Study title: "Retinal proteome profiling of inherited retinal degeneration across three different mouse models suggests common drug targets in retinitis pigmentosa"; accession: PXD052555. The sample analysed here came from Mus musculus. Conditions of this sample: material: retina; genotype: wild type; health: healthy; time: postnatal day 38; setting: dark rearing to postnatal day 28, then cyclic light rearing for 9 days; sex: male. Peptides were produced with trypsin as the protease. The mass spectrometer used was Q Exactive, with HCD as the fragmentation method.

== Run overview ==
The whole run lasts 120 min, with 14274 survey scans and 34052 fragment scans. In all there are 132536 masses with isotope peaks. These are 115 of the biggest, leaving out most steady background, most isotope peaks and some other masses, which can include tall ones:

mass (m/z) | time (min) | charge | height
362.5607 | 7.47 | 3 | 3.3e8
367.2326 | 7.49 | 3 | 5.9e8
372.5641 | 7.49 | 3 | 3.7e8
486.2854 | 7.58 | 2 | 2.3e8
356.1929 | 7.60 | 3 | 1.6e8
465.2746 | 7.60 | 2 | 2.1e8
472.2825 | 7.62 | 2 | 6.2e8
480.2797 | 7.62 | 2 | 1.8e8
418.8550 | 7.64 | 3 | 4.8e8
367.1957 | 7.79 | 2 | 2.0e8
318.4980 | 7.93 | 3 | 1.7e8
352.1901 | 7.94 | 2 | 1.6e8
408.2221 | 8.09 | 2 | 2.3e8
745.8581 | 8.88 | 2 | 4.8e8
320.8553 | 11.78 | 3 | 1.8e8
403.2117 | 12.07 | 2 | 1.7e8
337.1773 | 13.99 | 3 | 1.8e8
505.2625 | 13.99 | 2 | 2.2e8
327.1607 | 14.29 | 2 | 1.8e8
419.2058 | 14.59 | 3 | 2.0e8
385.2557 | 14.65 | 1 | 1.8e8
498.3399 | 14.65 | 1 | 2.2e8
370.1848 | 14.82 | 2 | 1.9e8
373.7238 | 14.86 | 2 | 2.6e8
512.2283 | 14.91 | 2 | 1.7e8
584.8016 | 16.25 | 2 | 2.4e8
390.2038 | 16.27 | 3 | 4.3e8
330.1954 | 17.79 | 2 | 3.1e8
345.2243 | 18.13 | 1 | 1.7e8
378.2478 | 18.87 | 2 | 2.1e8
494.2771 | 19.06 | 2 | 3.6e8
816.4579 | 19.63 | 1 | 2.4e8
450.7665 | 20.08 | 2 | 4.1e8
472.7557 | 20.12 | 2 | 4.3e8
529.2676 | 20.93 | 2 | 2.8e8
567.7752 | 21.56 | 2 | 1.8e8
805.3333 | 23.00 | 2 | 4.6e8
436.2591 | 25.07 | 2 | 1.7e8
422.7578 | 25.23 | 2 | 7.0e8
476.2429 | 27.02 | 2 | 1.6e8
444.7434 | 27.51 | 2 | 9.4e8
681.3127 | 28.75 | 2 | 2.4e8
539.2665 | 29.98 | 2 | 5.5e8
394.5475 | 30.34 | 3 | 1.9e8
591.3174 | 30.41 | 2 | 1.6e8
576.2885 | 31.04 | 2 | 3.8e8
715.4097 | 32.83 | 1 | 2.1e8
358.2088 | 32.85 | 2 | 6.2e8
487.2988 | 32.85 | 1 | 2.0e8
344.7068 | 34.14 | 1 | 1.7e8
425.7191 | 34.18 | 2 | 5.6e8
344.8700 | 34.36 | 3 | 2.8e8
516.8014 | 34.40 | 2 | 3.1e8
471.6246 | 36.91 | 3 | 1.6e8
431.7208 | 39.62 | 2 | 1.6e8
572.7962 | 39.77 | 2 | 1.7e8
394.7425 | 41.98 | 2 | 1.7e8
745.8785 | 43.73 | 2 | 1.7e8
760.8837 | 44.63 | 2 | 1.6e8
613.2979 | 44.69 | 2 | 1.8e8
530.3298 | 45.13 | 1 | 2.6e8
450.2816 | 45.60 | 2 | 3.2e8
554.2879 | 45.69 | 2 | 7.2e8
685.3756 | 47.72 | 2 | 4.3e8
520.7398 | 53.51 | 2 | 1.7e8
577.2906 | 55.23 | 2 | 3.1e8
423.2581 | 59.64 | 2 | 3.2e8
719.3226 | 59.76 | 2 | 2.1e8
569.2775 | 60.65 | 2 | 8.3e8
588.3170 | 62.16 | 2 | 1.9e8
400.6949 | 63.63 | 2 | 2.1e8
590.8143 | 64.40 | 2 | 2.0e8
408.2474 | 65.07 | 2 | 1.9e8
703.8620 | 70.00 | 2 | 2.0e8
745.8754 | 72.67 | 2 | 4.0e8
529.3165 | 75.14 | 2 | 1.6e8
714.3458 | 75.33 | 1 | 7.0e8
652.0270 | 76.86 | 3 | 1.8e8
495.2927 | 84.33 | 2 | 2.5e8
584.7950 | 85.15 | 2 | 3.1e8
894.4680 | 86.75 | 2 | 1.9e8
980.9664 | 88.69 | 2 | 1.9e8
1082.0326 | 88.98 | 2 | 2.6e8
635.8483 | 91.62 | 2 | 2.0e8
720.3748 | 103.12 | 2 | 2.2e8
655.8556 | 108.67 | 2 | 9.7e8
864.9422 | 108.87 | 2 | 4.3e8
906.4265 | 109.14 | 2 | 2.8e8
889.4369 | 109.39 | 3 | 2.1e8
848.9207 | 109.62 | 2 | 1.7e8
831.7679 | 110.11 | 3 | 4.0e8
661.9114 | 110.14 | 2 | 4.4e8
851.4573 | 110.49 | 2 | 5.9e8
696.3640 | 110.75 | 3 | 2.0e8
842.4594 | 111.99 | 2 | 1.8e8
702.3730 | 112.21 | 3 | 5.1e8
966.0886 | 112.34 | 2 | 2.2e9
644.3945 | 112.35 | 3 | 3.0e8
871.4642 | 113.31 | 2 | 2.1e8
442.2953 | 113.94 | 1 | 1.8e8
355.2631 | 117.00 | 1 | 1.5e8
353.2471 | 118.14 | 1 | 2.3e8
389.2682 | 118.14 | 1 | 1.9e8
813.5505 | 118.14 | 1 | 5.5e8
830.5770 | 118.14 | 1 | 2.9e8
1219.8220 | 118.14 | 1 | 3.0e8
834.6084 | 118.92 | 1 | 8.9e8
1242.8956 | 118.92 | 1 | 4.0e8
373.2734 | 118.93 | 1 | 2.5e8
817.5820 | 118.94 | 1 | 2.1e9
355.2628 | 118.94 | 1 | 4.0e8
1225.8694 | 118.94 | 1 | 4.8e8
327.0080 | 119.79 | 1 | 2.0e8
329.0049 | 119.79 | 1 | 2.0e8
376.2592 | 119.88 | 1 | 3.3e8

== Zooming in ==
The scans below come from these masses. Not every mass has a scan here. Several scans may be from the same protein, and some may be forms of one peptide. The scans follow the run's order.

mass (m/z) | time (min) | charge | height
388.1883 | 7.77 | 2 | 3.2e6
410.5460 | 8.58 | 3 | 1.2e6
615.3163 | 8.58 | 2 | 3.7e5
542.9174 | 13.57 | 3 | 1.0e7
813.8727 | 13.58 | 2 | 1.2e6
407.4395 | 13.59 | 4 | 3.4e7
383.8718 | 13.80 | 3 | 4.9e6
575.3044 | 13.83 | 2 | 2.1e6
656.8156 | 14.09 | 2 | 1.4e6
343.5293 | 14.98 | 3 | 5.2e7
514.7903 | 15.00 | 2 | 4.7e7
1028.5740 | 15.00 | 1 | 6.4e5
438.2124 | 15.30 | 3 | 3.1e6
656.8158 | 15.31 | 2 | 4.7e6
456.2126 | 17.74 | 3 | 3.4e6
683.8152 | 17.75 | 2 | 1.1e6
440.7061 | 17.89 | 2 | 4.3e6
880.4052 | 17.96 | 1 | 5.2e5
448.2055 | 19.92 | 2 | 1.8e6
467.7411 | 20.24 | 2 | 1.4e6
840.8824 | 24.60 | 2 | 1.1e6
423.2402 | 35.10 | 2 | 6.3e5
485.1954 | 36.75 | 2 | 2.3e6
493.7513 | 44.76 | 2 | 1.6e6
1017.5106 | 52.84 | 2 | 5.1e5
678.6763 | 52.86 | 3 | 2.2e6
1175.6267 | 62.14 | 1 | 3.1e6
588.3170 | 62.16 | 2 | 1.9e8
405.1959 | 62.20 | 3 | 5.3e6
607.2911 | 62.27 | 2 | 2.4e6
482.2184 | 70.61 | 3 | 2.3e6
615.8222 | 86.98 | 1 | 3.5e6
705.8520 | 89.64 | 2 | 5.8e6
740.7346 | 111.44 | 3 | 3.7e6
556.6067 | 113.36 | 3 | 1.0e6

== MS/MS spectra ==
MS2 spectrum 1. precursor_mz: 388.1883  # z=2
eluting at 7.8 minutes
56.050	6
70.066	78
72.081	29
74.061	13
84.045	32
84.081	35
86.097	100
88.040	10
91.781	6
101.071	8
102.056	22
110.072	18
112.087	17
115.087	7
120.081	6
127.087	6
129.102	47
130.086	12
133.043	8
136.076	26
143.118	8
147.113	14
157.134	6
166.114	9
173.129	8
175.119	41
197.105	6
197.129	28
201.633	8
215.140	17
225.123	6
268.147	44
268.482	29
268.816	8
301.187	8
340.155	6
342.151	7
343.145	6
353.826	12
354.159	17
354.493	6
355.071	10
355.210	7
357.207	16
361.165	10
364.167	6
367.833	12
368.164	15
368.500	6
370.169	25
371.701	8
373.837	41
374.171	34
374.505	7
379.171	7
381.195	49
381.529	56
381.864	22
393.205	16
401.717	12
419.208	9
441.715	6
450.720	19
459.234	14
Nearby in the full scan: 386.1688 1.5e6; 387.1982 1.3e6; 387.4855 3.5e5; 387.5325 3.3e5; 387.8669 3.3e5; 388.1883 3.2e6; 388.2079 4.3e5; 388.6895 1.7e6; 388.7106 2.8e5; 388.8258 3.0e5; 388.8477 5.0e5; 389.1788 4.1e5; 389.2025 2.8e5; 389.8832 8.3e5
Top hit: no peptide assigned

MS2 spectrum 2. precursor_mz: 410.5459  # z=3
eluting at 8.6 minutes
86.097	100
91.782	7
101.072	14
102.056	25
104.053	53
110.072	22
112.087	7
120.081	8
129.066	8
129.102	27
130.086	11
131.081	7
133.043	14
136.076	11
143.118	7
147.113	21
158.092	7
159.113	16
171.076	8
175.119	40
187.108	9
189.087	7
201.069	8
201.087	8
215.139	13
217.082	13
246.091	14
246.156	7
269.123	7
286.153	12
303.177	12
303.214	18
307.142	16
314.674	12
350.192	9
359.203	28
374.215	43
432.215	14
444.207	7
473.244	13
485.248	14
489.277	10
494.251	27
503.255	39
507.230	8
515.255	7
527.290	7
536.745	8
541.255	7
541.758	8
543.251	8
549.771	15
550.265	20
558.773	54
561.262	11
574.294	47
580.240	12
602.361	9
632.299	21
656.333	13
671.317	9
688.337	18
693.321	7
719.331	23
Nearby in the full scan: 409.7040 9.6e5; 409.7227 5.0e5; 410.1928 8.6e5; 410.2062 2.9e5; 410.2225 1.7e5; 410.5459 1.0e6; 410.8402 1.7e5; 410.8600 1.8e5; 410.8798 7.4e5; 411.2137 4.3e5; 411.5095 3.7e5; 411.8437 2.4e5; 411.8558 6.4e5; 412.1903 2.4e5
Top hit: LERQEAEAQR
Reliability: near certain
Fragment ions:
imm L/I 86.097
imm Q 101.072
imm E 102.056
imm R-NH3 112.087
y1-NH3+ 158.092
y1+ 175.119
int(EA) 201.087
a2+ 215.139
y2-NH3+ 286.153
y2+ 303.177
y3+ 374.215
y4-H2O+ 485.248
y8++ 494.251
y4+ 503.255
b4+ 527.290
int(ERQE) 543.251
y9-H2O++ 549.771
y9-NH3++ 550.265
y9++ 558.773
y5+ 574.294
b5+ 656.333
Likely co-fragmented peptide: VSAEGEAR, 2+, precursor 409.70. Ions: b2+ 187.108, y2+ 246.156, b5+ 444.207, y5+ 561.262, y6+ 632.299, y7+ 719.331

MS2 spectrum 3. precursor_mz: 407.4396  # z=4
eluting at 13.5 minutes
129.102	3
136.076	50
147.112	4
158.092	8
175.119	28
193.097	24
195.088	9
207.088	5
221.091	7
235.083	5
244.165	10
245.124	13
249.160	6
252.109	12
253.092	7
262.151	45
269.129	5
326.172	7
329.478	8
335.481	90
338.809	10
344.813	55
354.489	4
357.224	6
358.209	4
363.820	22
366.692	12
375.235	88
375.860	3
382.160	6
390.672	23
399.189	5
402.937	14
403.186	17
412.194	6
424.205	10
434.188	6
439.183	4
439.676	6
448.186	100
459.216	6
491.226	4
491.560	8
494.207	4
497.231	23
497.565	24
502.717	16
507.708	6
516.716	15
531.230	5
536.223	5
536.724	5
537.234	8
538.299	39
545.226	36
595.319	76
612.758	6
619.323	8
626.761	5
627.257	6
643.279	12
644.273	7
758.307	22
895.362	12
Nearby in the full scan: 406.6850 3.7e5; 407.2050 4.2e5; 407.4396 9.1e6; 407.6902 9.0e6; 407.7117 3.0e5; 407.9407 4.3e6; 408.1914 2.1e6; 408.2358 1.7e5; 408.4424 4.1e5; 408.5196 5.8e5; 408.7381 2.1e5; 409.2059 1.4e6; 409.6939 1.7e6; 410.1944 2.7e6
Top hit: HNERQDDHGYISR
Reliability: near certain
Fragment ions:
imm Y 136.076
y1-NH3+ 158.092
y1+ 175.119
int(GY-CO) 193.097
int(HG) 195.088
int(GY) 221.091
b2-NH3+ 235.083
y2-NH3+ 245.124
b2+ 252.109
int(DH) 253.092
y2+ 262.151
b4++ 269.129
b8+++ 344.813
y3-H2O+ 357.224
y3-NH3+ 358.209
b9+++ 363.820
y6++ 366.692
y3+ 375.235
b6-NH3++ 382.160
b6++ 390.672
precursor-H2O++++ 402.937
precursor-NH3++++ 403.186
y7++ 424.205
b7-H2O++ 439.183
b7-NH3++ 439.676
b7++ 448.186
y11+++ 459.216
y12+++ 497.231
y12+++ 13C 497.565
b8-H2O++ 507.708
b8++ 516.716
b9-H2O++ 536.223
b9-H2O++ 13C 536.724
y9-NH3++ 537.234
y4+ 538.299
b9++ 545.226
y5+ 595.319
b10++ 626.761
b10++ 13C 627.257
b7+ 895.362

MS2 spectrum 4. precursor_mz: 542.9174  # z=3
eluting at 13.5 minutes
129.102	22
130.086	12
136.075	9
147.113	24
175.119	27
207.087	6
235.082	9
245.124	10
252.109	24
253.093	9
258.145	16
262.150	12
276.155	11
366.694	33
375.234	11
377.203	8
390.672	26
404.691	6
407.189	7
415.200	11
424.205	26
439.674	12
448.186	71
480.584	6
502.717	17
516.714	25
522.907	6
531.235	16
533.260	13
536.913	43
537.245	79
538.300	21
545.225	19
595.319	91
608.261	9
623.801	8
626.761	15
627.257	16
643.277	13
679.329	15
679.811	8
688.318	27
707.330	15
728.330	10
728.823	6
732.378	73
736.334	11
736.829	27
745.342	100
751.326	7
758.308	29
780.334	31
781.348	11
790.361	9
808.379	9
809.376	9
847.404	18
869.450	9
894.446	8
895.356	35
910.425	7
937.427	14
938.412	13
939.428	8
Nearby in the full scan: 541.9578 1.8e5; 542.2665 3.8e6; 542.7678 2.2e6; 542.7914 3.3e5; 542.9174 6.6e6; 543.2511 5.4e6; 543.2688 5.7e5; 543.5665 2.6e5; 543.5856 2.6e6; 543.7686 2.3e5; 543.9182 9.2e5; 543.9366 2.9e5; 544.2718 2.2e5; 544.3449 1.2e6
The same neutral mass as scan 3, at another charge and at about the same time. Shared peaks include that scan's b10++, y1+, y2+, y3+, y4+, y5+, y6++ and y7++.
Top hit: HNERQDDHGYISR
Reliability: near certain
Fragment ions:
imm Y 136.075
y1+ 175.119
b2-NH3+ 235.082
y2-NH3+ 245.124
b2+ 252.109
int(DH) 253.093
y2+ 262.150
y6++ 366.694
y3+ 375.234
b6++ 390.672
y7-H2O++ 415.200
y7++ 424.205
b7-NH3++ 439.674
b7++ 448.186
b8++ 516.714
precursor-H2O+++ 536.913
b4+ 537.245
y4+ 538.300
b9++ 545.225
y5+ 595.319
y10++ 623.801
b10++ 626.761
b10++ 13C 627.257
y11-NH3++ 679.811
y11++ 688.318
y6+ 732.378
y12-H2O++ 736.334
y12-NH3++ 736.829
y12++ 745.342
b6+ 780.334
y7+ 847.404
b7+ 895.356
Likely co-fragmented peptide: RC(+57.02)QYVTEK, 2+, precursor 542.27. Ions: y1+ 147.113, y2+ 276.155, y3+ 377.203, b4+ 608.261, b5+ 707.330, b6+ 808.379

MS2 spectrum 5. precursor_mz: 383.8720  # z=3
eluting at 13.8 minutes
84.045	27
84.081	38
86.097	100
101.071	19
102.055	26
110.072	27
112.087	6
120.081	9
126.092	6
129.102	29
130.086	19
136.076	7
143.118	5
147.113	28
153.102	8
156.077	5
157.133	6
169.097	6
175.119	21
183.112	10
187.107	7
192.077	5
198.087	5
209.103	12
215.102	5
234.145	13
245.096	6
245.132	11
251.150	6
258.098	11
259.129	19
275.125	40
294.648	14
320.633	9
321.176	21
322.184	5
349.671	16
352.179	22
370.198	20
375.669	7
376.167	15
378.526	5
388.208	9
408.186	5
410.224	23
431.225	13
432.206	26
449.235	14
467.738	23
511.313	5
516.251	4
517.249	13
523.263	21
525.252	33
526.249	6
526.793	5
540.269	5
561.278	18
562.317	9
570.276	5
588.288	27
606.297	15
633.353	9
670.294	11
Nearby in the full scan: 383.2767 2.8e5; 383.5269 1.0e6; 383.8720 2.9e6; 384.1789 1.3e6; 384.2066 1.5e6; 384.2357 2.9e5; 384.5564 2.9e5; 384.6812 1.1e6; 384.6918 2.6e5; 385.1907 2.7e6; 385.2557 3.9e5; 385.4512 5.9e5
Top hit: HHLEALQSSK
Reliability: near certain
Fragment ions:
imm E-H2O 84.045
imm K-NH3 84.081
imm L/I 86.097
imm Q 101.071
imm E 102.055
imm H 110.072
y1-H2O+ 129.102
y1-NH3+ 130.086
y1+ 147.113
y2+ 234.145
int(HL) 251.150
b4++ 259.129
b2+ 275.125
b5++ 294.648
y3+ 321.176
b3-H2O+ 370.198
b3+ 388.208
y4-H2O+ 431.225
y4-NH3+ 432.206
y4+ 449.235
b4+ 517.249
y5+ 562.317
b5-H2O+ 570.276
b5+ 588.288
y6+ 633.353

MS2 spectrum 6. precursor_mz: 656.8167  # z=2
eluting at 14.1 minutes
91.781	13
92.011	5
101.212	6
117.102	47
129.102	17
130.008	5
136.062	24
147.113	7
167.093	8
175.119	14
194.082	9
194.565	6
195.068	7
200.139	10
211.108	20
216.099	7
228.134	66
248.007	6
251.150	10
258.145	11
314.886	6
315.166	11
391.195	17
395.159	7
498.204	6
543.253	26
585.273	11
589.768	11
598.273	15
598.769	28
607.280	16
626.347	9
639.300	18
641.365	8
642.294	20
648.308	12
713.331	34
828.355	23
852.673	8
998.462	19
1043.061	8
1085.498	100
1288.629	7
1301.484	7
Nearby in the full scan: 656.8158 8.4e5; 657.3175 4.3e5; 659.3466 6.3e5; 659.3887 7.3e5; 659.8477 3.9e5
Top hit: VQSGLDAGH(+57.02)SER
Reliability: likely
Fragment ions:
y1+ 175.119
a2+ 200.139
b2-NH3+ 211.108
int(QS) 216.099
b2+ 228.134
int(SGL) 258.145
b3+ 315.166
y3+ 391.195
y10++ 543.253
y4+ 585.273
y11-H2O++ 598.273
y11-NH3++ 598.769
y11++ 607.280
y5+ 642.294
precursor-NH3++ 648.308
y6+ 713.331
y7+ 828.355
y9+ 998.462
y10+ 1085.498

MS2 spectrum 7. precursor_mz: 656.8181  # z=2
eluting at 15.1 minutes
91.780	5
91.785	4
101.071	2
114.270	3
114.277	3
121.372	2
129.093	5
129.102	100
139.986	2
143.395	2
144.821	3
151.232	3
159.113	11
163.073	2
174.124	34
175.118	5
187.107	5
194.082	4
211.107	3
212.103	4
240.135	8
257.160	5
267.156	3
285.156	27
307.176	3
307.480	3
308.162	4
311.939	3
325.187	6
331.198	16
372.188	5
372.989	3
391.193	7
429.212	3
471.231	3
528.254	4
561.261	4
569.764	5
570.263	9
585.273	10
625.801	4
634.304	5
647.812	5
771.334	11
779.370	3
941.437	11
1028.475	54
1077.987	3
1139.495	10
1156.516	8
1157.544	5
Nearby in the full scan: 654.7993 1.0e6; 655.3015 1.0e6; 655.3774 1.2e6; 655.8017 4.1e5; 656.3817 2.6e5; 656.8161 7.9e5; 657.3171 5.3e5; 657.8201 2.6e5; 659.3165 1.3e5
Top hit: (+57.02)-VQSGLDAGHSER
Reliability: very likely
Fragment ions:
imm Q 101.071
a1+ 129.102
y1+ 175.118
a2+ 257.160
b2+ 285.156
b3+ 372.188
y3+ 391.193
b4+ 429.212
y9++ 471.231
y4+ 528.254
b11++ 569.764
y11-NH3++ 570.263
y5+ 585.273
precursor-H2O++ 647.812
y7+ 771.334
y9+ 941.437
y10+ 1028.475
y11-NH3+ 1139.495
y11+ 1156.516

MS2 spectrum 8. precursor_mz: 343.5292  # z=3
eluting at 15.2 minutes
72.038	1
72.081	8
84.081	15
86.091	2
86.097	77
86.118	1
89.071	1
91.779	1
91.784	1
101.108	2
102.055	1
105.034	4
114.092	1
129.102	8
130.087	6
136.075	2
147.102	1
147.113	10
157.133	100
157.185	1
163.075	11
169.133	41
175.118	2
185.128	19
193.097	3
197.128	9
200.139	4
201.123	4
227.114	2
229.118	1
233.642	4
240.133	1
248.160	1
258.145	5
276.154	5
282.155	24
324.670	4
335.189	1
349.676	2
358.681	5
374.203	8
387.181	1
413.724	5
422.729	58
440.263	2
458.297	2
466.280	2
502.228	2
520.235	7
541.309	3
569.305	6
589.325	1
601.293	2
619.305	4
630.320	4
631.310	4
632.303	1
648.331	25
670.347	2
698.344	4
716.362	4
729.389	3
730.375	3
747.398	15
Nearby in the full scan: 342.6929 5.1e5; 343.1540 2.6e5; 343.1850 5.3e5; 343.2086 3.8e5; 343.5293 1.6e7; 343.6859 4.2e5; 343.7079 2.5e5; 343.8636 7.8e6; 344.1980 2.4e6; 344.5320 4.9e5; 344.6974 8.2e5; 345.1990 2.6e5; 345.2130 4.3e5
Top hit: AIPVSREEK
Reliability: near certain
Fragment ions:
imm V 72.081
imm K-NH3 84.081
imm L/I 86.097
imm K 101.108
imm E 102.055
y1-H2O+ 129.102
y1-NH3+ 130.087
y1+ 147.113
a2+ 157.133
int(PV-CO) 169.133
b2+ 185.128
int(PV) 197.128
y2-H2O+ 258.145
y2+ 276.154
y7+++ 282.155
y5++ 324.670
y6++ 374.203
y7-H2O++ 413.724
y7++ 422.729
int(PVSR) 440.263
int(SREE) 502.228
int(PVSRE) 569.305
y5-H2O+ 630.320
y5-NH3+ 631.310
y5+ 648.331
int(PVSREE) 698.344
y6-H2O+ 729.389
y6-NH3+ 730.375
y6+ 747.398

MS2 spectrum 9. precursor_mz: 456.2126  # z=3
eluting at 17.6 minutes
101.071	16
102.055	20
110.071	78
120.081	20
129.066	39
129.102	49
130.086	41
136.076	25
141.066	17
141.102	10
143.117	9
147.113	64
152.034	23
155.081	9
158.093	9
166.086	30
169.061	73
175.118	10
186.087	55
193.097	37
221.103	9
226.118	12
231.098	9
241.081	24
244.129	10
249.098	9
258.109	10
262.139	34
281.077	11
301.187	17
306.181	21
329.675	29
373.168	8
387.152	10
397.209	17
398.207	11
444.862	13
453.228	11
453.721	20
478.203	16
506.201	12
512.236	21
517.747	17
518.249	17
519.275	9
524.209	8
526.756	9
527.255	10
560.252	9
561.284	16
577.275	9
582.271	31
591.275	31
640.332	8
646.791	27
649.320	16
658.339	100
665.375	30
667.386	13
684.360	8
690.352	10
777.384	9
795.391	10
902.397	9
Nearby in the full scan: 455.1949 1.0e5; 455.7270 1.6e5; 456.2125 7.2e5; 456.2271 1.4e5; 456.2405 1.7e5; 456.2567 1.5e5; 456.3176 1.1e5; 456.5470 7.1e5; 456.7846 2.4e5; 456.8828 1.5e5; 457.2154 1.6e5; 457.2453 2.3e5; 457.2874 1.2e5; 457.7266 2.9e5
Top hit: GQEEQHPGLEDK
Reliability: near certain
Fragment ions:
imm Q 101.071
imm E 102.055
imm H 110.071
y1-H2O+ 129.102
y1-NH3+ 130.086
y1+ 147.113
int(PG) 155.081
a2+ 158.093
b2-NH3+ 169.061
b2+ 186.087
y2-H2O+ 244.129
int(QE) 258.109
y2+ 262.139
y6++ 329.675
y3-H2O+ 373.168
int(QEE) 387.152
int(PGLE) 397.209
y7++ 398.207
y8-H2O++ 453.228
y8-NH3++ 453.721
int(PGLED) 512.236
y9-H2O++ 517.747
y9-NH3++ 518.249
int(EEQH) 524.209
y9++ 526.756
y9++ 13C 527.255
y5+ 561.284
y10-H2O++ 582.271
y10++ 591.275
y6-H2O+ 640.332
y11-NH3++ 646.791
y6+ 658.339
y7-H2O+ 777.384
y7+ 795.391

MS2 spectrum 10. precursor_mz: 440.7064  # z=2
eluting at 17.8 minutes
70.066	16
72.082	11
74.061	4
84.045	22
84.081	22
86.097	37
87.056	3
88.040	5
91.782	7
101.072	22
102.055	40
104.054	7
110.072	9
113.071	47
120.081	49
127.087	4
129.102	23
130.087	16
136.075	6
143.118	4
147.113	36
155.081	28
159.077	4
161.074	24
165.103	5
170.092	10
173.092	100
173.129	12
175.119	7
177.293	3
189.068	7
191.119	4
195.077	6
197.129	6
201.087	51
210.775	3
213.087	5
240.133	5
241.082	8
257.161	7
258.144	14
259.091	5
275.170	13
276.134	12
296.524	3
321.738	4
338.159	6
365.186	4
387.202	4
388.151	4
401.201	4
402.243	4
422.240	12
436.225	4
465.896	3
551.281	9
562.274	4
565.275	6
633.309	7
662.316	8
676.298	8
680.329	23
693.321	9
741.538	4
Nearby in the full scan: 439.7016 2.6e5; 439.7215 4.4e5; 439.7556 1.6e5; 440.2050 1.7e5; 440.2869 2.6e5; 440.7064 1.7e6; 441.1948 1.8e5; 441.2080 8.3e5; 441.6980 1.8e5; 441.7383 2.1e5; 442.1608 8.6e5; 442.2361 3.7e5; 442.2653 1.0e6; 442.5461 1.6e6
Top hit: AEEEFQK
Reliability: near certain
Fragment ions:
imm E-H2O 84.045
imm K-NH3 84.081
imm Q 101.072
imm E 102.055
imm F 120.081
y1-H2O+ 129.102
y1-NH3+ 130.087
y1+ 147.113
a2+ 173.092
b2+ 201.087
y2-H2O+ 257.161
y2-NH3+ 258.144
y2+ 275.170
y3+ 422.240
y4+ 551.281
y5-H2O+ 662.316
y5+ 680.329

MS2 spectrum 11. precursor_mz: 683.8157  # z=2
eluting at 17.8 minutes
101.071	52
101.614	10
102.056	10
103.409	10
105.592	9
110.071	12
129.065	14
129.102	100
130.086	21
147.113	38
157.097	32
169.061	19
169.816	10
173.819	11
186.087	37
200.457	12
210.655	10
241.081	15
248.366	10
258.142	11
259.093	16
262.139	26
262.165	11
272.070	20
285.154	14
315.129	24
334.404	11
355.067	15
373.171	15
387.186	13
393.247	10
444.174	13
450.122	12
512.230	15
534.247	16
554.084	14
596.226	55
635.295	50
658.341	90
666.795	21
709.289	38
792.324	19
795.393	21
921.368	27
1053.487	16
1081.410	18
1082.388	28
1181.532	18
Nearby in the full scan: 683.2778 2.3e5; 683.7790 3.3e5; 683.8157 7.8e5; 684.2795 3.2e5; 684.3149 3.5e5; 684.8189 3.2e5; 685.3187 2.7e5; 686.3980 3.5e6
Same neutral mass as scan 9, in a different charge state and at about the same time. Shared peaks include scan 9's b2+, y1+, y2+, y6+ and y7+.
Top hit: GQEEQHPGLEDK
Reliability: near certain
Fragment ions:
imm Q 101.071
imm E 102.056
imm H 110.071
y1-H2O+ 129.102
y1-NH3+ 130.086
y1+ 147.113
b2-NH3+ 169.061
b2+ 186.087
y2+ 262.139
b3+ 315.129
y3-H2O+ 373.171
b4+ 444.174
y6+ 658.341
b6+ 709.289
y7+ 795.393
y10+ 1181.532

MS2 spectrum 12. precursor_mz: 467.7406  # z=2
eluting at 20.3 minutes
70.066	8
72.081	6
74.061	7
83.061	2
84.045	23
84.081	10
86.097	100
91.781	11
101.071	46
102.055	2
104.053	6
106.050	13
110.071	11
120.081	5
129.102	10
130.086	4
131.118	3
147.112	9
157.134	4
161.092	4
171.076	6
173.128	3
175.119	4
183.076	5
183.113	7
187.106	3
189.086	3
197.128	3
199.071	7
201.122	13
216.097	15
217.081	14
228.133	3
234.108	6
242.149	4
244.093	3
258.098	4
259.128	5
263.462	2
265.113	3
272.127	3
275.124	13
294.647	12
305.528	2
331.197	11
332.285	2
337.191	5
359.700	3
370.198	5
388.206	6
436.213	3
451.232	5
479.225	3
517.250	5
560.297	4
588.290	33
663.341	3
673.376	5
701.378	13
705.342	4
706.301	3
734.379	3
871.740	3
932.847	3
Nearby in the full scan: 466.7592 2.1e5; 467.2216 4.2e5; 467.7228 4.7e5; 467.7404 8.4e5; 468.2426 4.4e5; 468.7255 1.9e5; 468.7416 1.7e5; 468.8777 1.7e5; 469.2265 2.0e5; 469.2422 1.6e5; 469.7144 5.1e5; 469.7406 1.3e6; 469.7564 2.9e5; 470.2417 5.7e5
Relative to scan 5, this peptide measures about 215.13 Da lighter. Recurring here: scan 5's b2+, b3+, b4+, b4++, b5+ and b5++. Shifted by that mass: that scan's y3+ to 106.050 (y1+ here), y4+ to 234.108 (y2+ here).
Top hit: HHLEALQS
Reliability: near certain
Fragment ions:
imm E-H2O 84.045
imm L/I 86.097
imm Q 101.071
imm E 102.055
y1+ 106.050
imm H 110.071
y2-H2O+ 216.097
y2-NH3+ 217.081
y2+ 234.108
int(LQ) 242.149
b4++ 259.128
b2+ 275.124
b5++ 294.647
b3-H2O+ 370.198
b3+ 388.206
int(HLEA) 451.232
b4+ 517.250
a5+ 560.297
b5+ 588.290
a6+ 673.376
b6+ 701.378

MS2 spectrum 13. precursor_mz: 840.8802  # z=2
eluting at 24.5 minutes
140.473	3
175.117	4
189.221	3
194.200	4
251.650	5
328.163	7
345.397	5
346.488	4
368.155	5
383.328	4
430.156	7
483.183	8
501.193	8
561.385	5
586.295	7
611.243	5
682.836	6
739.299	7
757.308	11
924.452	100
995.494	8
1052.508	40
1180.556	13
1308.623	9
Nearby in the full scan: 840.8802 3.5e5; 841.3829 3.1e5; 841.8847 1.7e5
Top hit: DAPEDTQYFLYYR
Reliability: very likely
Fragment ions:
y1+ 175.117
b7-H2O+ 739.299
b7+ 757.308
y6+ 924.452
y7+ 1052.508

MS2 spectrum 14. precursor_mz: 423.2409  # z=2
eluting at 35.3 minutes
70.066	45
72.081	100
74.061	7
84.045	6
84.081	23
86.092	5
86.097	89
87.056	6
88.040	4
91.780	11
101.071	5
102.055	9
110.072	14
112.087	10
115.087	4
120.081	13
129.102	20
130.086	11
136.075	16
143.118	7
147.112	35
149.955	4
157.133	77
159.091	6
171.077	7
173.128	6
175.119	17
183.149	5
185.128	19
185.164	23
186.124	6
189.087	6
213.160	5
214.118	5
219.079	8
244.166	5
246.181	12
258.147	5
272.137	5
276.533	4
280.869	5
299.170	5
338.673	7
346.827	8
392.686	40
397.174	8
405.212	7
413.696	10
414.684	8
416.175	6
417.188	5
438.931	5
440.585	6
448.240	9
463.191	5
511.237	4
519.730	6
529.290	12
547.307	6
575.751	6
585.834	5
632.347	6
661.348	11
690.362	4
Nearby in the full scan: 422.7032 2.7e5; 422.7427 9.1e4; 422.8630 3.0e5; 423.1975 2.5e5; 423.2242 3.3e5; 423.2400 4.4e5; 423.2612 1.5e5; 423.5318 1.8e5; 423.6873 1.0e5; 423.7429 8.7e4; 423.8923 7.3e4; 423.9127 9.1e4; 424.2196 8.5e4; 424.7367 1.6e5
Top hit: ALNVSDVK
Reliability: near certain
Fragment ions:
imm V 72.081
imm K-NH3 84.081
imm L/I 86.097
imm N 87.056
imm D 88.040
y1-H2O+ 129.102
y1-NH3+ 130.086
y1+ 147.112
a2+ 157.133
b2+ 185.128
int(NV-CO) 186.124
int(NV) 214.118
y2+ 246.181
b3+ 299.170
int(NVSD) 416.175
y4+ 448.240
y5+ 547.307
y6+ 661.348

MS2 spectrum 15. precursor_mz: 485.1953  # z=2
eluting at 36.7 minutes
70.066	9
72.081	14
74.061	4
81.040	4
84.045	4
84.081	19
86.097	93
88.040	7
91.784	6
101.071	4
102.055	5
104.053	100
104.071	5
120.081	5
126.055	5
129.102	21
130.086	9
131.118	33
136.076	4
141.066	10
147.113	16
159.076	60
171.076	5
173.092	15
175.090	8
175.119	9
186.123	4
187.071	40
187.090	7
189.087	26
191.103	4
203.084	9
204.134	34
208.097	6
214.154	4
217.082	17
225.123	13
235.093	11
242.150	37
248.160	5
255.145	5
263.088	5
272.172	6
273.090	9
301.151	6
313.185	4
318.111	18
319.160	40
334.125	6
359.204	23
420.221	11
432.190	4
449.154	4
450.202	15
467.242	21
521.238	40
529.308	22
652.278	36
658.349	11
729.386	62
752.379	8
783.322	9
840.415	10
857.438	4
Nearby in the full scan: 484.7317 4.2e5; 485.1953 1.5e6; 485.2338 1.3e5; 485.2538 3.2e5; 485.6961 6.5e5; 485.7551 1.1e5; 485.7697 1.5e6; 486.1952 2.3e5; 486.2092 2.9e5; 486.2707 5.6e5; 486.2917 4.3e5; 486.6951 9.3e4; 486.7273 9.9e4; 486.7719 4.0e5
Top hit: DAMMAMN(+0.98)GK
Reliability: near certain
Fragment ions:
imm K-NH3 84.081
a1+ 88.040
imm M 104.053
y1-H2O+ 129.102
y1-NH3+ 130.086
y1+ 147.113
a2+ 159.076
y2-H2O+ 186.123
b2+ 187.071
y2+ 204.134
y3-H2O+ 301.151
b3+ 318.111
y3+ 319.160
int(AMM) 334.125
y4-H2O+ 432.190
b4+ 449.154
y4+ 450.202
y5+ 521.238
y6+ 652.278
y7+ 783.322

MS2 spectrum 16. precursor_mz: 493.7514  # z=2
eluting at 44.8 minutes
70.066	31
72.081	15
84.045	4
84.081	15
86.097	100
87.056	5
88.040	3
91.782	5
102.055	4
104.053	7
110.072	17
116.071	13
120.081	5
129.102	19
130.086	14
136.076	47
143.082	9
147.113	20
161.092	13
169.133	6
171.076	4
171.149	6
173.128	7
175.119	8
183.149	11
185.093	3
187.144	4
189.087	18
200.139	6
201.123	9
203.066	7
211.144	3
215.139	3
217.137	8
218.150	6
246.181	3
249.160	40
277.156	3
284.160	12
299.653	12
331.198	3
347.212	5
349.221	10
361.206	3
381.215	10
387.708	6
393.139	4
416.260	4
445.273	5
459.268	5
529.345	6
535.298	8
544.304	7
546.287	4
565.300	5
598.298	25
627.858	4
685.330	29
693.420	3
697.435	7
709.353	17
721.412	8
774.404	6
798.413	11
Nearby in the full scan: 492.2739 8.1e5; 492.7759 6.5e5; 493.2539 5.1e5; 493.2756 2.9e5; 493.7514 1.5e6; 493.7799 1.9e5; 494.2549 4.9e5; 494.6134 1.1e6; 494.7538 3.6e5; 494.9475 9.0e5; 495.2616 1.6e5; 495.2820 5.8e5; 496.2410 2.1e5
Top hit: STISPYYR
Reliability: very likely
Fragment ions:
imm P 70.066
imm L/I 86.097
imm Y 136.076
a2+ 161.092
b2-H2O+ 171.076
int(IS-CO) 173.128
y1+ 175.119
int(SP) 185.093
int(TI-CO) 187.144
b2+ 189.087
int(IS) 201.123
int(TI) 215.139
b3-H2O+ 284.160
y4++ 299.653
y4+ 598.298
y5+ 685.330
y6+ 798.413

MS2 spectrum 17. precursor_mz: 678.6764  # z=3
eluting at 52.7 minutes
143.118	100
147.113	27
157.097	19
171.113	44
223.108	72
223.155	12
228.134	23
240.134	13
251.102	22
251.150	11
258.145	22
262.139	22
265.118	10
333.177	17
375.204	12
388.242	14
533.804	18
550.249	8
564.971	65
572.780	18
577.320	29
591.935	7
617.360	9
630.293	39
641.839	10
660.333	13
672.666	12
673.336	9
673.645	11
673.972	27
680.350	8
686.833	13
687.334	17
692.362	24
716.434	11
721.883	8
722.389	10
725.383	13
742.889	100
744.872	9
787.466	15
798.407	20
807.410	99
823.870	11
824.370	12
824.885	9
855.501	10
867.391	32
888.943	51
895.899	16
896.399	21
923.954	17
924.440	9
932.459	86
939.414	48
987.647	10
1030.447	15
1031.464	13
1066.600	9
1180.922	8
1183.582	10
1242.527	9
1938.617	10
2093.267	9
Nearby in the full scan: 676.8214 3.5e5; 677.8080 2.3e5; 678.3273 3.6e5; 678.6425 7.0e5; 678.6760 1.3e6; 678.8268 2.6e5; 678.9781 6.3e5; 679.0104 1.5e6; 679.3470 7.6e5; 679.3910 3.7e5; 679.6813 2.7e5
Top hit: GLSYETTESPRPVGQVADK
Reliability: near certain
Fragment ions:
a2+ 143.118
y1+ 147.113
int(VG) 157.097
b2+ 171.113
int(SY-CO) 223.108
int(QV) 228.134
b3-H2O+ 240.134
int(SY) 251.102
b3+ 258.145
y2+ 262.139
y3+ 333.177
y10++ 533.804
b5+ 550.249
y11++ 577.320
y12++ 641.839
precursor-H2O+++ 672.666
y13++ 692.362
y14++ 742.889
y15-H2O++ 798.407
y15++ 807.410
y16++ 888.943
y17++ 932.459
y10+ 1066.600

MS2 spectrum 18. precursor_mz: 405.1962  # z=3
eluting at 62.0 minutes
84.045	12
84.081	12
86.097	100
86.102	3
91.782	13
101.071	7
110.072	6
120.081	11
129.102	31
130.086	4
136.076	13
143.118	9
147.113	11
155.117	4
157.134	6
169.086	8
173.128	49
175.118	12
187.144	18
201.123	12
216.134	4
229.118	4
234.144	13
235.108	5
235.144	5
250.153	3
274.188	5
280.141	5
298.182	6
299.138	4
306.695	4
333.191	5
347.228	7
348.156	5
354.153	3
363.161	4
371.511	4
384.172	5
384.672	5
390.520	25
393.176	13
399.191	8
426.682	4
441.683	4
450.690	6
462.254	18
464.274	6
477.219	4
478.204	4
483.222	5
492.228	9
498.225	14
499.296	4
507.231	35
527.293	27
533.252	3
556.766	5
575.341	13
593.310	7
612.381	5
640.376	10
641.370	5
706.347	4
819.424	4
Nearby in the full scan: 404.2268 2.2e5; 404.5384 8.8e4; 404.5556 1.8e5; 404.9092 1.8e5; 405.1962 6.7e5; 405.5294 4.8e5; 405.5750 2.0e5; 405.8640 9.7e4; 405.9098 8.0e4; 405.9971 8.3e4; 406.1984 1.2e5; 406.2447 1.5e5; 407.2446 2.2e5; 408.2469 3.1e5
Top hit: TVLDSGISEVR plus a calcium ion in place of two protons (+37.947 Da), site not determined
Reliability: very likely
Fragment ions:
imm L/I 86.097
a2+ 173.128
y1+ 175.118
b2+ 201.123
y2+ 274.188
y10+++ 371.511
y7-H2O++ 384.172
y7++ 393.176
precursor-H2O+++ 399.191
y8-H2O++ 441.683
y8++ 450.690
y9-H2O++ 498.225
y9++ 507.231
y10++ 556.766

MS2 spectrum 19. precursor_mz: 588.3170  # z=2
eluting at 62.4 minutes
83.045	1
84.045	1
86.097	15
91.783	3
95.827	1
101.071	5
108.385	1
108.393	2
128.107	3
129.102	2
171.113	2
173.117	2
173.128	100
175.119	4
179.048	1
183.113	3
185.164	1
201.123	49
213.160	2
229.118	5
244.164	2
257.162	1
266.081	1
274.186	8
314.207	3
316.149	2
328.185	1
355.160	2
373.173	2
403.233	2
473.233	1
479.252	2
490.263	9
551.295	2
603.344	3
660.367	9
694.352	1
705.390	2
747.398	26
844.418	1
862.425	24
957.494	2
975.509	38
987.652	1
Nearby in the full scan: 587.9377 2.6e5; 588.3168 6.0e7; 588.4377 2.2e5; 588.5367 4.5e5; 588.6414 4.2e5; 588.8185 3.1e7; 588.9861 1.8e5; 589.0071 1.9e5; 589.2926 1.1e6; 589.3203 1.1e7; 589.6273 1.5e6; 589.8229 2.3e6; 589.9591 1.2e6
Compared with scan 18, this peptide measures about 37.95 Da lighter. Shared peaks include scan 18's b2+, y1+ and y2+.
Top hit: TVLDSGISEVR
Reliability: near certain
Fragment ions:
imm E-H2O 84.045
imm L/I 86.097
int(GI) 171.113
a2+ 173.128
y1+ 175.119
b2-H2O+ 183.113
int(VL-CO) 185.164
b2+ 201.123
int(VL) 213.160
int(LD) 229.118
y2-NH3+ 257.162
y2+ 274.186
b3+ 314.207
int(LDS) 316.149
int(VLD) 328.185
int(LDSG) 373.173
y3+ 403.233
y4-NH3+ 473.233
y9-H2O++ 479.252
y4+ 490.263
y5+ 603.344
y6+ 660.367
y7+ 747.398
y8-H2O+ 844.418
y8+ 862.425
y9-H2O+ 957.494
y9+ 975.509

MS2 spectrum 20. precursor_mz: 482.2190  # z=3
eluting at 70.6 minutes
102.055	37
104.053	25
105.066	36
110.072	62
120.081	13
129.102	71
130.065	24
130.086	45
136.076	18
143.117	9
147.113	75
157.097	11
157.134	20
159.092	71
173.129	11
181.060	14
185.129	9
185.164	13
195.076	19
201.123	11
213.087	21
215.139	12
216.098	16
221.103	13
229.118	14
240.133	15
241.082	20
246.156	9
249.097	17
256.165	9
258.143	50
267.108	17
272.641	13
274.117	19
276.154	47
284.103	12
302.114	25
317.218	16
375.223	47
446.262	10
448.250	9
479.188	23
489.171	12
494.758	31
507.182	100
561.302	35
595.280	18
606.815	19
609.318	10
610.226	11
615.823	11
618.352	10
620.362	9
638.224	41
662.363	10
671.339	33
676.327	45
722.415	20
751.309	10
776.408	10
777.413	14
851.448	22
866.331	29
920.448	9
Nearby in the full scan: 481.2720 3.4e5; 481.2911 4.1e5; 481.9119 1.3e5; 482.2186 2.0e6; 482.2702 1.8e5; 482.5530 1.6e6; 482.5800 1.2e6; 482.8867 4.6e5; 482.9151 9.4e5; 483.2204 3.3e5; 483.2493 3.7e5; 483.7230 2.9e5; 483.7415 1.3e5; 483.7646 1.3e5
Top hit: EEEHMIDWVEK
Reliability: near certain
Fragment ions:
a1+ 102.055
imm M 104.053
imm H 110.072
y1-H2O+ 129.102
y1-NH3+ 130.086
y1+ 147.113
imm W 159.092
int(ID-CO) 201.123
int(ID) 229.118
b2-H2O+ 241.082
int(EH-H2O) 249.097
y2-H2O+ 258.143
int(EH) 267.108
y4-NH3++ 272.641
int(DW-CO) 274.117
y2+ 276.154
int(DW) 302.114
y3+ 375.223
b4-H2O+ 507.182
y4+ 561.302
b5-H2O+ 638.224
y5+ 676.327
b6-H2O+ 751.309
b7-H2O+ 866.331
y7+ 920.448
Likely co-fragmented peptide: SQELHELYEGLK, 3+, precursor 482.58. Ions: b2+ 216.098, y3+ 317.218, y4+ 446.262, b5+ 595.280, y5+ 609.318, y7+ 851.448

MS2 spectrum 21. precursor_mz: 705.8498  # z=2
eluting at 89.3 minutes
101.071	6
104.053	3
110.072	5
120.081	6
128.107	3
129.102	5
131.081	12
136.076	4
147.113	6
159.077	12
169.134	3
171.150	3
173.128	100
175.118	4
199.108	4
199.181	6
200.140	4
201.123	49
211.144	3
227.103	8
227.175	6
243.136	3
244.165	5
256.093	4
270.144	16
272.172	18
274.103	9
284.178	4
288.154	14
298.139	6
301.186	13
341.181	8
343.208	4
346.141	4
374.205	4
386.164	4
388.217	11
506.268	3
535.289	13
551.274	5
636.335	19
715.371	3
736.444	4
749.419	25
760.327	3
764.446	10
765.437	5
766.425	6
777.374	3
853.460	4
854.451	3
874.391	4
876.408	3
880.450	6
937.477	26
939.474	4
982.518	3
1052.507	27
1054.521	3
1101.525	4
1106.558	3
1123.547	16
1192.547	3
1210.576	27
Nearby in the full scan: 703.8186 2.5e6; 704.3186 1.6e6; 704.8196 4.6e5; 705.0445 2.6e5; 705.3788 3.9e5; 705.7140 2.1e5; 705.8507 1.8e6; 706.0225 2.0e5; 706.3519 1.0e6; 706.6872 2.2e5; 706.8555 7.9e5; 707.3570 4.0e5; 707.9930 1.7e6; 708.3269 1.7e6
Top hit: SLSADGMLTFSGPK
Reliability: near certain
Fragment ions:
imm M 104.053
imm F 120.081
y1-H2O+ 129.102
int(SA-CO) 131.081
y1+ 147.113
int(SA) 159.077
a2+ 173.128
b2+ 201.123
y2+ 244.165
int(SAD-H2O) 256.093
b3-H2O+ 270.144
int(SAD) 274.103
b3+ 288.154
y3+ 301.186
b4-H2O+ 341.181
y4+ 388.217
y5+ 535.289
y6+ 636.335
y7+ 749.419
b9+ 876.408
y8+ 880.450
y9+ 937.477
y10+ 1052.507
y11+ 1123.547
y12-H2O+ 1192.547
y12+ 1210.576

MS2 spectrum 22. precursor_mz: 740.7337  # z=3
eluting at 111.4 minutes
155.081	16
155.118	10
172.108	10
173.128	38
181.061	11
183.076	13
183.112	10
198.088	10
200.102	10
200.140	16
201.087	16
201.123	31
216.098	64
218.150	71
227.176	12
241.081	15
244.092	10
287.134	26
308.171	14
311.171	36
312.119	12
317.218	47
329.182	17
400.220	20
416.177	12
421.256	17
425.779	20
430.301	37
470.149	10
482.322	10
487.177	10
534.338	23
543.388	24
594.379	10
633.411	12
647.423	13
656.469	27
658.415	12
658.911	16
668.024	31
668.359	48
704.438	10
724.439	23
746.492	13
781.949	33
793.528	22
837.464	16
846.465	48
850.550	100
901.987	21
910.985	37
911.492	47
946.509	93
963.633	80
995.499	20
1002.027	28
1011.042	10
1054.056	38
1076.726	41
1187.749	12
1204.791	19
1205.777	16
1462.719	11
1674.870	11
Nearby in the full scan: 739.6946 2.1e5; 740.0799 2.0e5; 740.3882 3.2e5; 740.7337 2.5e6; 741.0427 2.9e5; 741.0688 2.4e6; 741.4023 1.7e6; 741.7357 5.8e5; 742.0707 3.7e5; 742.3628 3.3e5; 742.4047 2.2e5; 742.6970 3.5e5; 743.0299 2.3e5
Top hit: ISQAEEDDQQLLGHLLLVAK
Reliability: near certain
Fragment ions:
int(QA-CO) 172.108
a2+ 173.128
int(AE-H2O) 183.076
b2-H2O+ 183.112
int(SQ-H2O) 198.088
int(QA) 200.102
y2-H2O+ 200.140
int(AE) 201.087
b2+ 201.123
int(SQ) 216.098
y2+ 218.150
int(LL) 227.176
int(DQ) 244.092
int(SQA) 287.134
int(LGH) 308.171
b3-H2O+ 311.171
y3+ 317.218
b3+ 329.182
b4+ 400.220
int(SQAE) 416.177
int(LLGH) 421.256
y8++ 425.779
y4+ 430.301
y9++ 482.322
int(DDQQ) 487.177
y5+ 543.388
y11-NH3++ 594.379
y6+ 656.469
y12-NH3++ 658.415
y12-NH3++ 13C 658.911
y13++ 724.439
y14++ 781.949
y7+ 793.528
y15-H2O++ 837.464
y15++ 846.465
y8+ 850.550
y16-H2O++ 901.987
y16++ 910.985
y16++ 13C 911.492
y17++ 946.509
y9+ 963.633
b18++ 1002.027
y19++ 1054.056
y10+ 1076.726
y11-NH3+ 1187.749
y11+ 1204.791

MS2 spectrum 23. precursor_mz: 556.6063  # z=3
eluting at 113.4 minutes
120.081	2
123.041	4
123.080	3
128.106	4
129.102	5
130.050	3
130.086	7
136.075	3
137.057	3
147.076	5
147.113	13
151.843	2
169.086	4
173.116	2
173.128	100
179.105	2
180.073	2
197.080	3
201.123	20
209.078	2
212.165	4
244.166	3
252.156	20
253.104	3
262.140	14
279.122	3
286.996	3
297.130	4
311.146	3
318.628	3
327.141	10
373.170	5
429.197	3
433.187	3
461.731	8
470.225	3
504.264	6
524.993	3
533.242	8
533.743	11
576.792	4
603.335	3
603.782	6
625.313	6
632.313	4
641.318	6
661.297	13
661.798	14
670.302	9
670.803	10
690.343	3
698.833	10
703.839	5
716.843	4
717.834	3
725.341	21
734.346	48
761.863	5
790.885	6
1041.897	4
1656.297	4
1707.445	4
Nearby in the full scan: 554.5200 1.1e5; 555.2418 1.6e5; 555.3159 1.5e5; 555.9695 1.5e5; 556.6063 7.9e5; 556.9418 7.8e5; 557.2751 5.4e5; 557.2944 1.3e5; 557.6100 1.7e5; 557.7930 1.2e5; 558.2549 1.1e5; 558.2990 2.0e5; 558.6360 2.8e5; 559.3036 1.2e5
Top hit: SLADELALVDVLEDK and a calcium ion in place of two protons (+37.947 Da), position not fixed by the fragments
Reliability: very likely
Fragment ions:
y1-H2O+ 129.102
y1-NH3+ 130.086
y1+ 147.113
a2+ 173.128
b2+ 201.123
a3+ 244.166
y2+ 262.140
y3-H2O+ 373.170
int(LADE) 429.197
y4+ 504.264
y10++ 576.792
y5+ 603.335
y11-H2O++ 632.313
y11++ 641.318
y12++ 698.833
y13-H2O++ 725.341
y13++ 734.346
y14++ 790.885

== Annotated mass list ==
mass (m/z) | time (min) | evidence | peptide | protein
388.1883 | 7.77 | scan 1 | unlabelled | -
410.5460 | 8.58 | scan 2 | LERQEAEAQR | Bfsp1
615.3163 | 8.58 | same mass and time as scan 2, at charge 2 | LERQEAEAQR | Bfsp1
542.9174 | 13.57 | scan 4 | HNERQDDHGYISR | Cryaa
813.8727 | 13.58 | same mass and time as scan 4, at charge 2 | HNERQDDHGYISR | Cryaa
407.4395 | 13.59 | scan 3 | HNERQDDHGYISR | Cryaa
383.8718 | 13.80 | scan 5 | HHLEALQSSK | Amph
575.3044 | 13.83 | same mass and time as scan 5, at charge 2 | HHLEALQSSK | Amph
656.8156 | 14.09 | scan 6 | VQSGLDAGH(+57.02)SER (uncertain) | Cryaa, if the peptide is right
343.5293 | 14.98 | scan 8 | AIPVSREEK | Cryaa
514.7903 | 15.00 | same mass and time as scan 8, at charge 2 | AIPVSREEK | Cryaa
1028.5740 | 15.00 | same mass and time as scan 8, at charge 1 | AIPVSREEK | Cryaa
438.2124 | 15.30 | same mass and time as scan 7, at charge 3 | (+57.02)-VQSGLDAGHSER | Cryaa
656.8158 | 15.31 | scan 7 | (+57.02)-VQSGLDAGHSER | Cryaa
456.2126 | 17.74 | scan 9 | GQEEQHPGLEDK | Rtn1
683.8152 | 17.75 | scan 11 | GQEEQHPGLEDK | Rtn1
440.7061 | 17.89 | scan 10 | AEEEFQK | Amph (or a close relative)
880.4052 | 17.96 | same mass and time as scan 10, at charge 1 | AEEEFQK | Amph (or a close relative)
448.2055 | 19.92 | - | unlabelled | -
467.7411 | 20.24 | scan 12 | HHLEALQS | Amph
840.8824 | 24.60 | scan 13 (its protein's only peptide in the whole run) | DAPEDTQYFLYYR | Il5ra (rests on one peptide)
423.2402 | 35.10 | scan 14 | ALNVSDVK | Pde6c
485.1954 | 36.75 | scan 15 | DAMMAMN(+0.98)GK | Cirbp
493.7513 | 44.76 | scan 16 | STISPYYR | Cryaa
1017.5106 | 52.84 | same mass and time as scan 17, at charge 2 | GLSYETTESPRPVGQVADK | Rtn1
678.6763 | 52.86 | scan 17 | GLSYETTESPRPVGQVADK | Rtn1
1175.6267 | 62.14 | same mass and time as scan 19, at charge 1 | TVLDSGISEVR | a variant or close relative of Cryaa
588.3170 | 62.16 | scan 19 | TVLDSGISEVR | a variant or close relative of Cryaa
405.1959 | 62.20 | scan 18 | TVLDSGISEVR and a calcium ion in place of two protons (+37.947 Da), position not fixed by the fragments | a variant or close relative of Cryaa
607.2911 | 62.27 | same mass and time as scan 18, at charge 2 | TVLDSGISEVR with a calcium ion in place of two protons (+37.947 Da) (unlocalised) | a variant or close relative of Cryaa
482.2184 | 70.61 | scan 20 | EEEHMIDWVEK | Atp5pb
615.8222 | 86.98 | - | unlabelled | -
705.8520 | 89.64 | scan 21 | SLSADGMLTFSGPK | Cryaa
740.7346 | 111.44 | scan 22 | ISQAEEDDQQLLGHLLLVAK | Hint2
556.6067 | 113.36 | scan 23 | SLADELALVDVLEDK plus a calcium ion in place of two protons (+37.947 Da), site not determined | Ldhb

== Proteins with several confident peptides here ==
- Scans 3, 4, 7, 8, 16, 18, 19 and 21: 6 peptides of Alpha-crystallin A chain (Cryaa, P24622) or of its close relatives. Scan 6 may belong here too.
- Scans 5, 10 and 12: 3 peptides of Amphiphysin (Amph, Q7TQF7). These scans cover residues 150-159 and 169-175 of its 686 residues. 1 of the peptides could also come from a close relative.
- Scans 9, 11 and 17: 2 peptides of Reticulon-1 (Rtn1, Q8K0T0). These scans cover residues 207-218 and 365-383 of its 780 residues.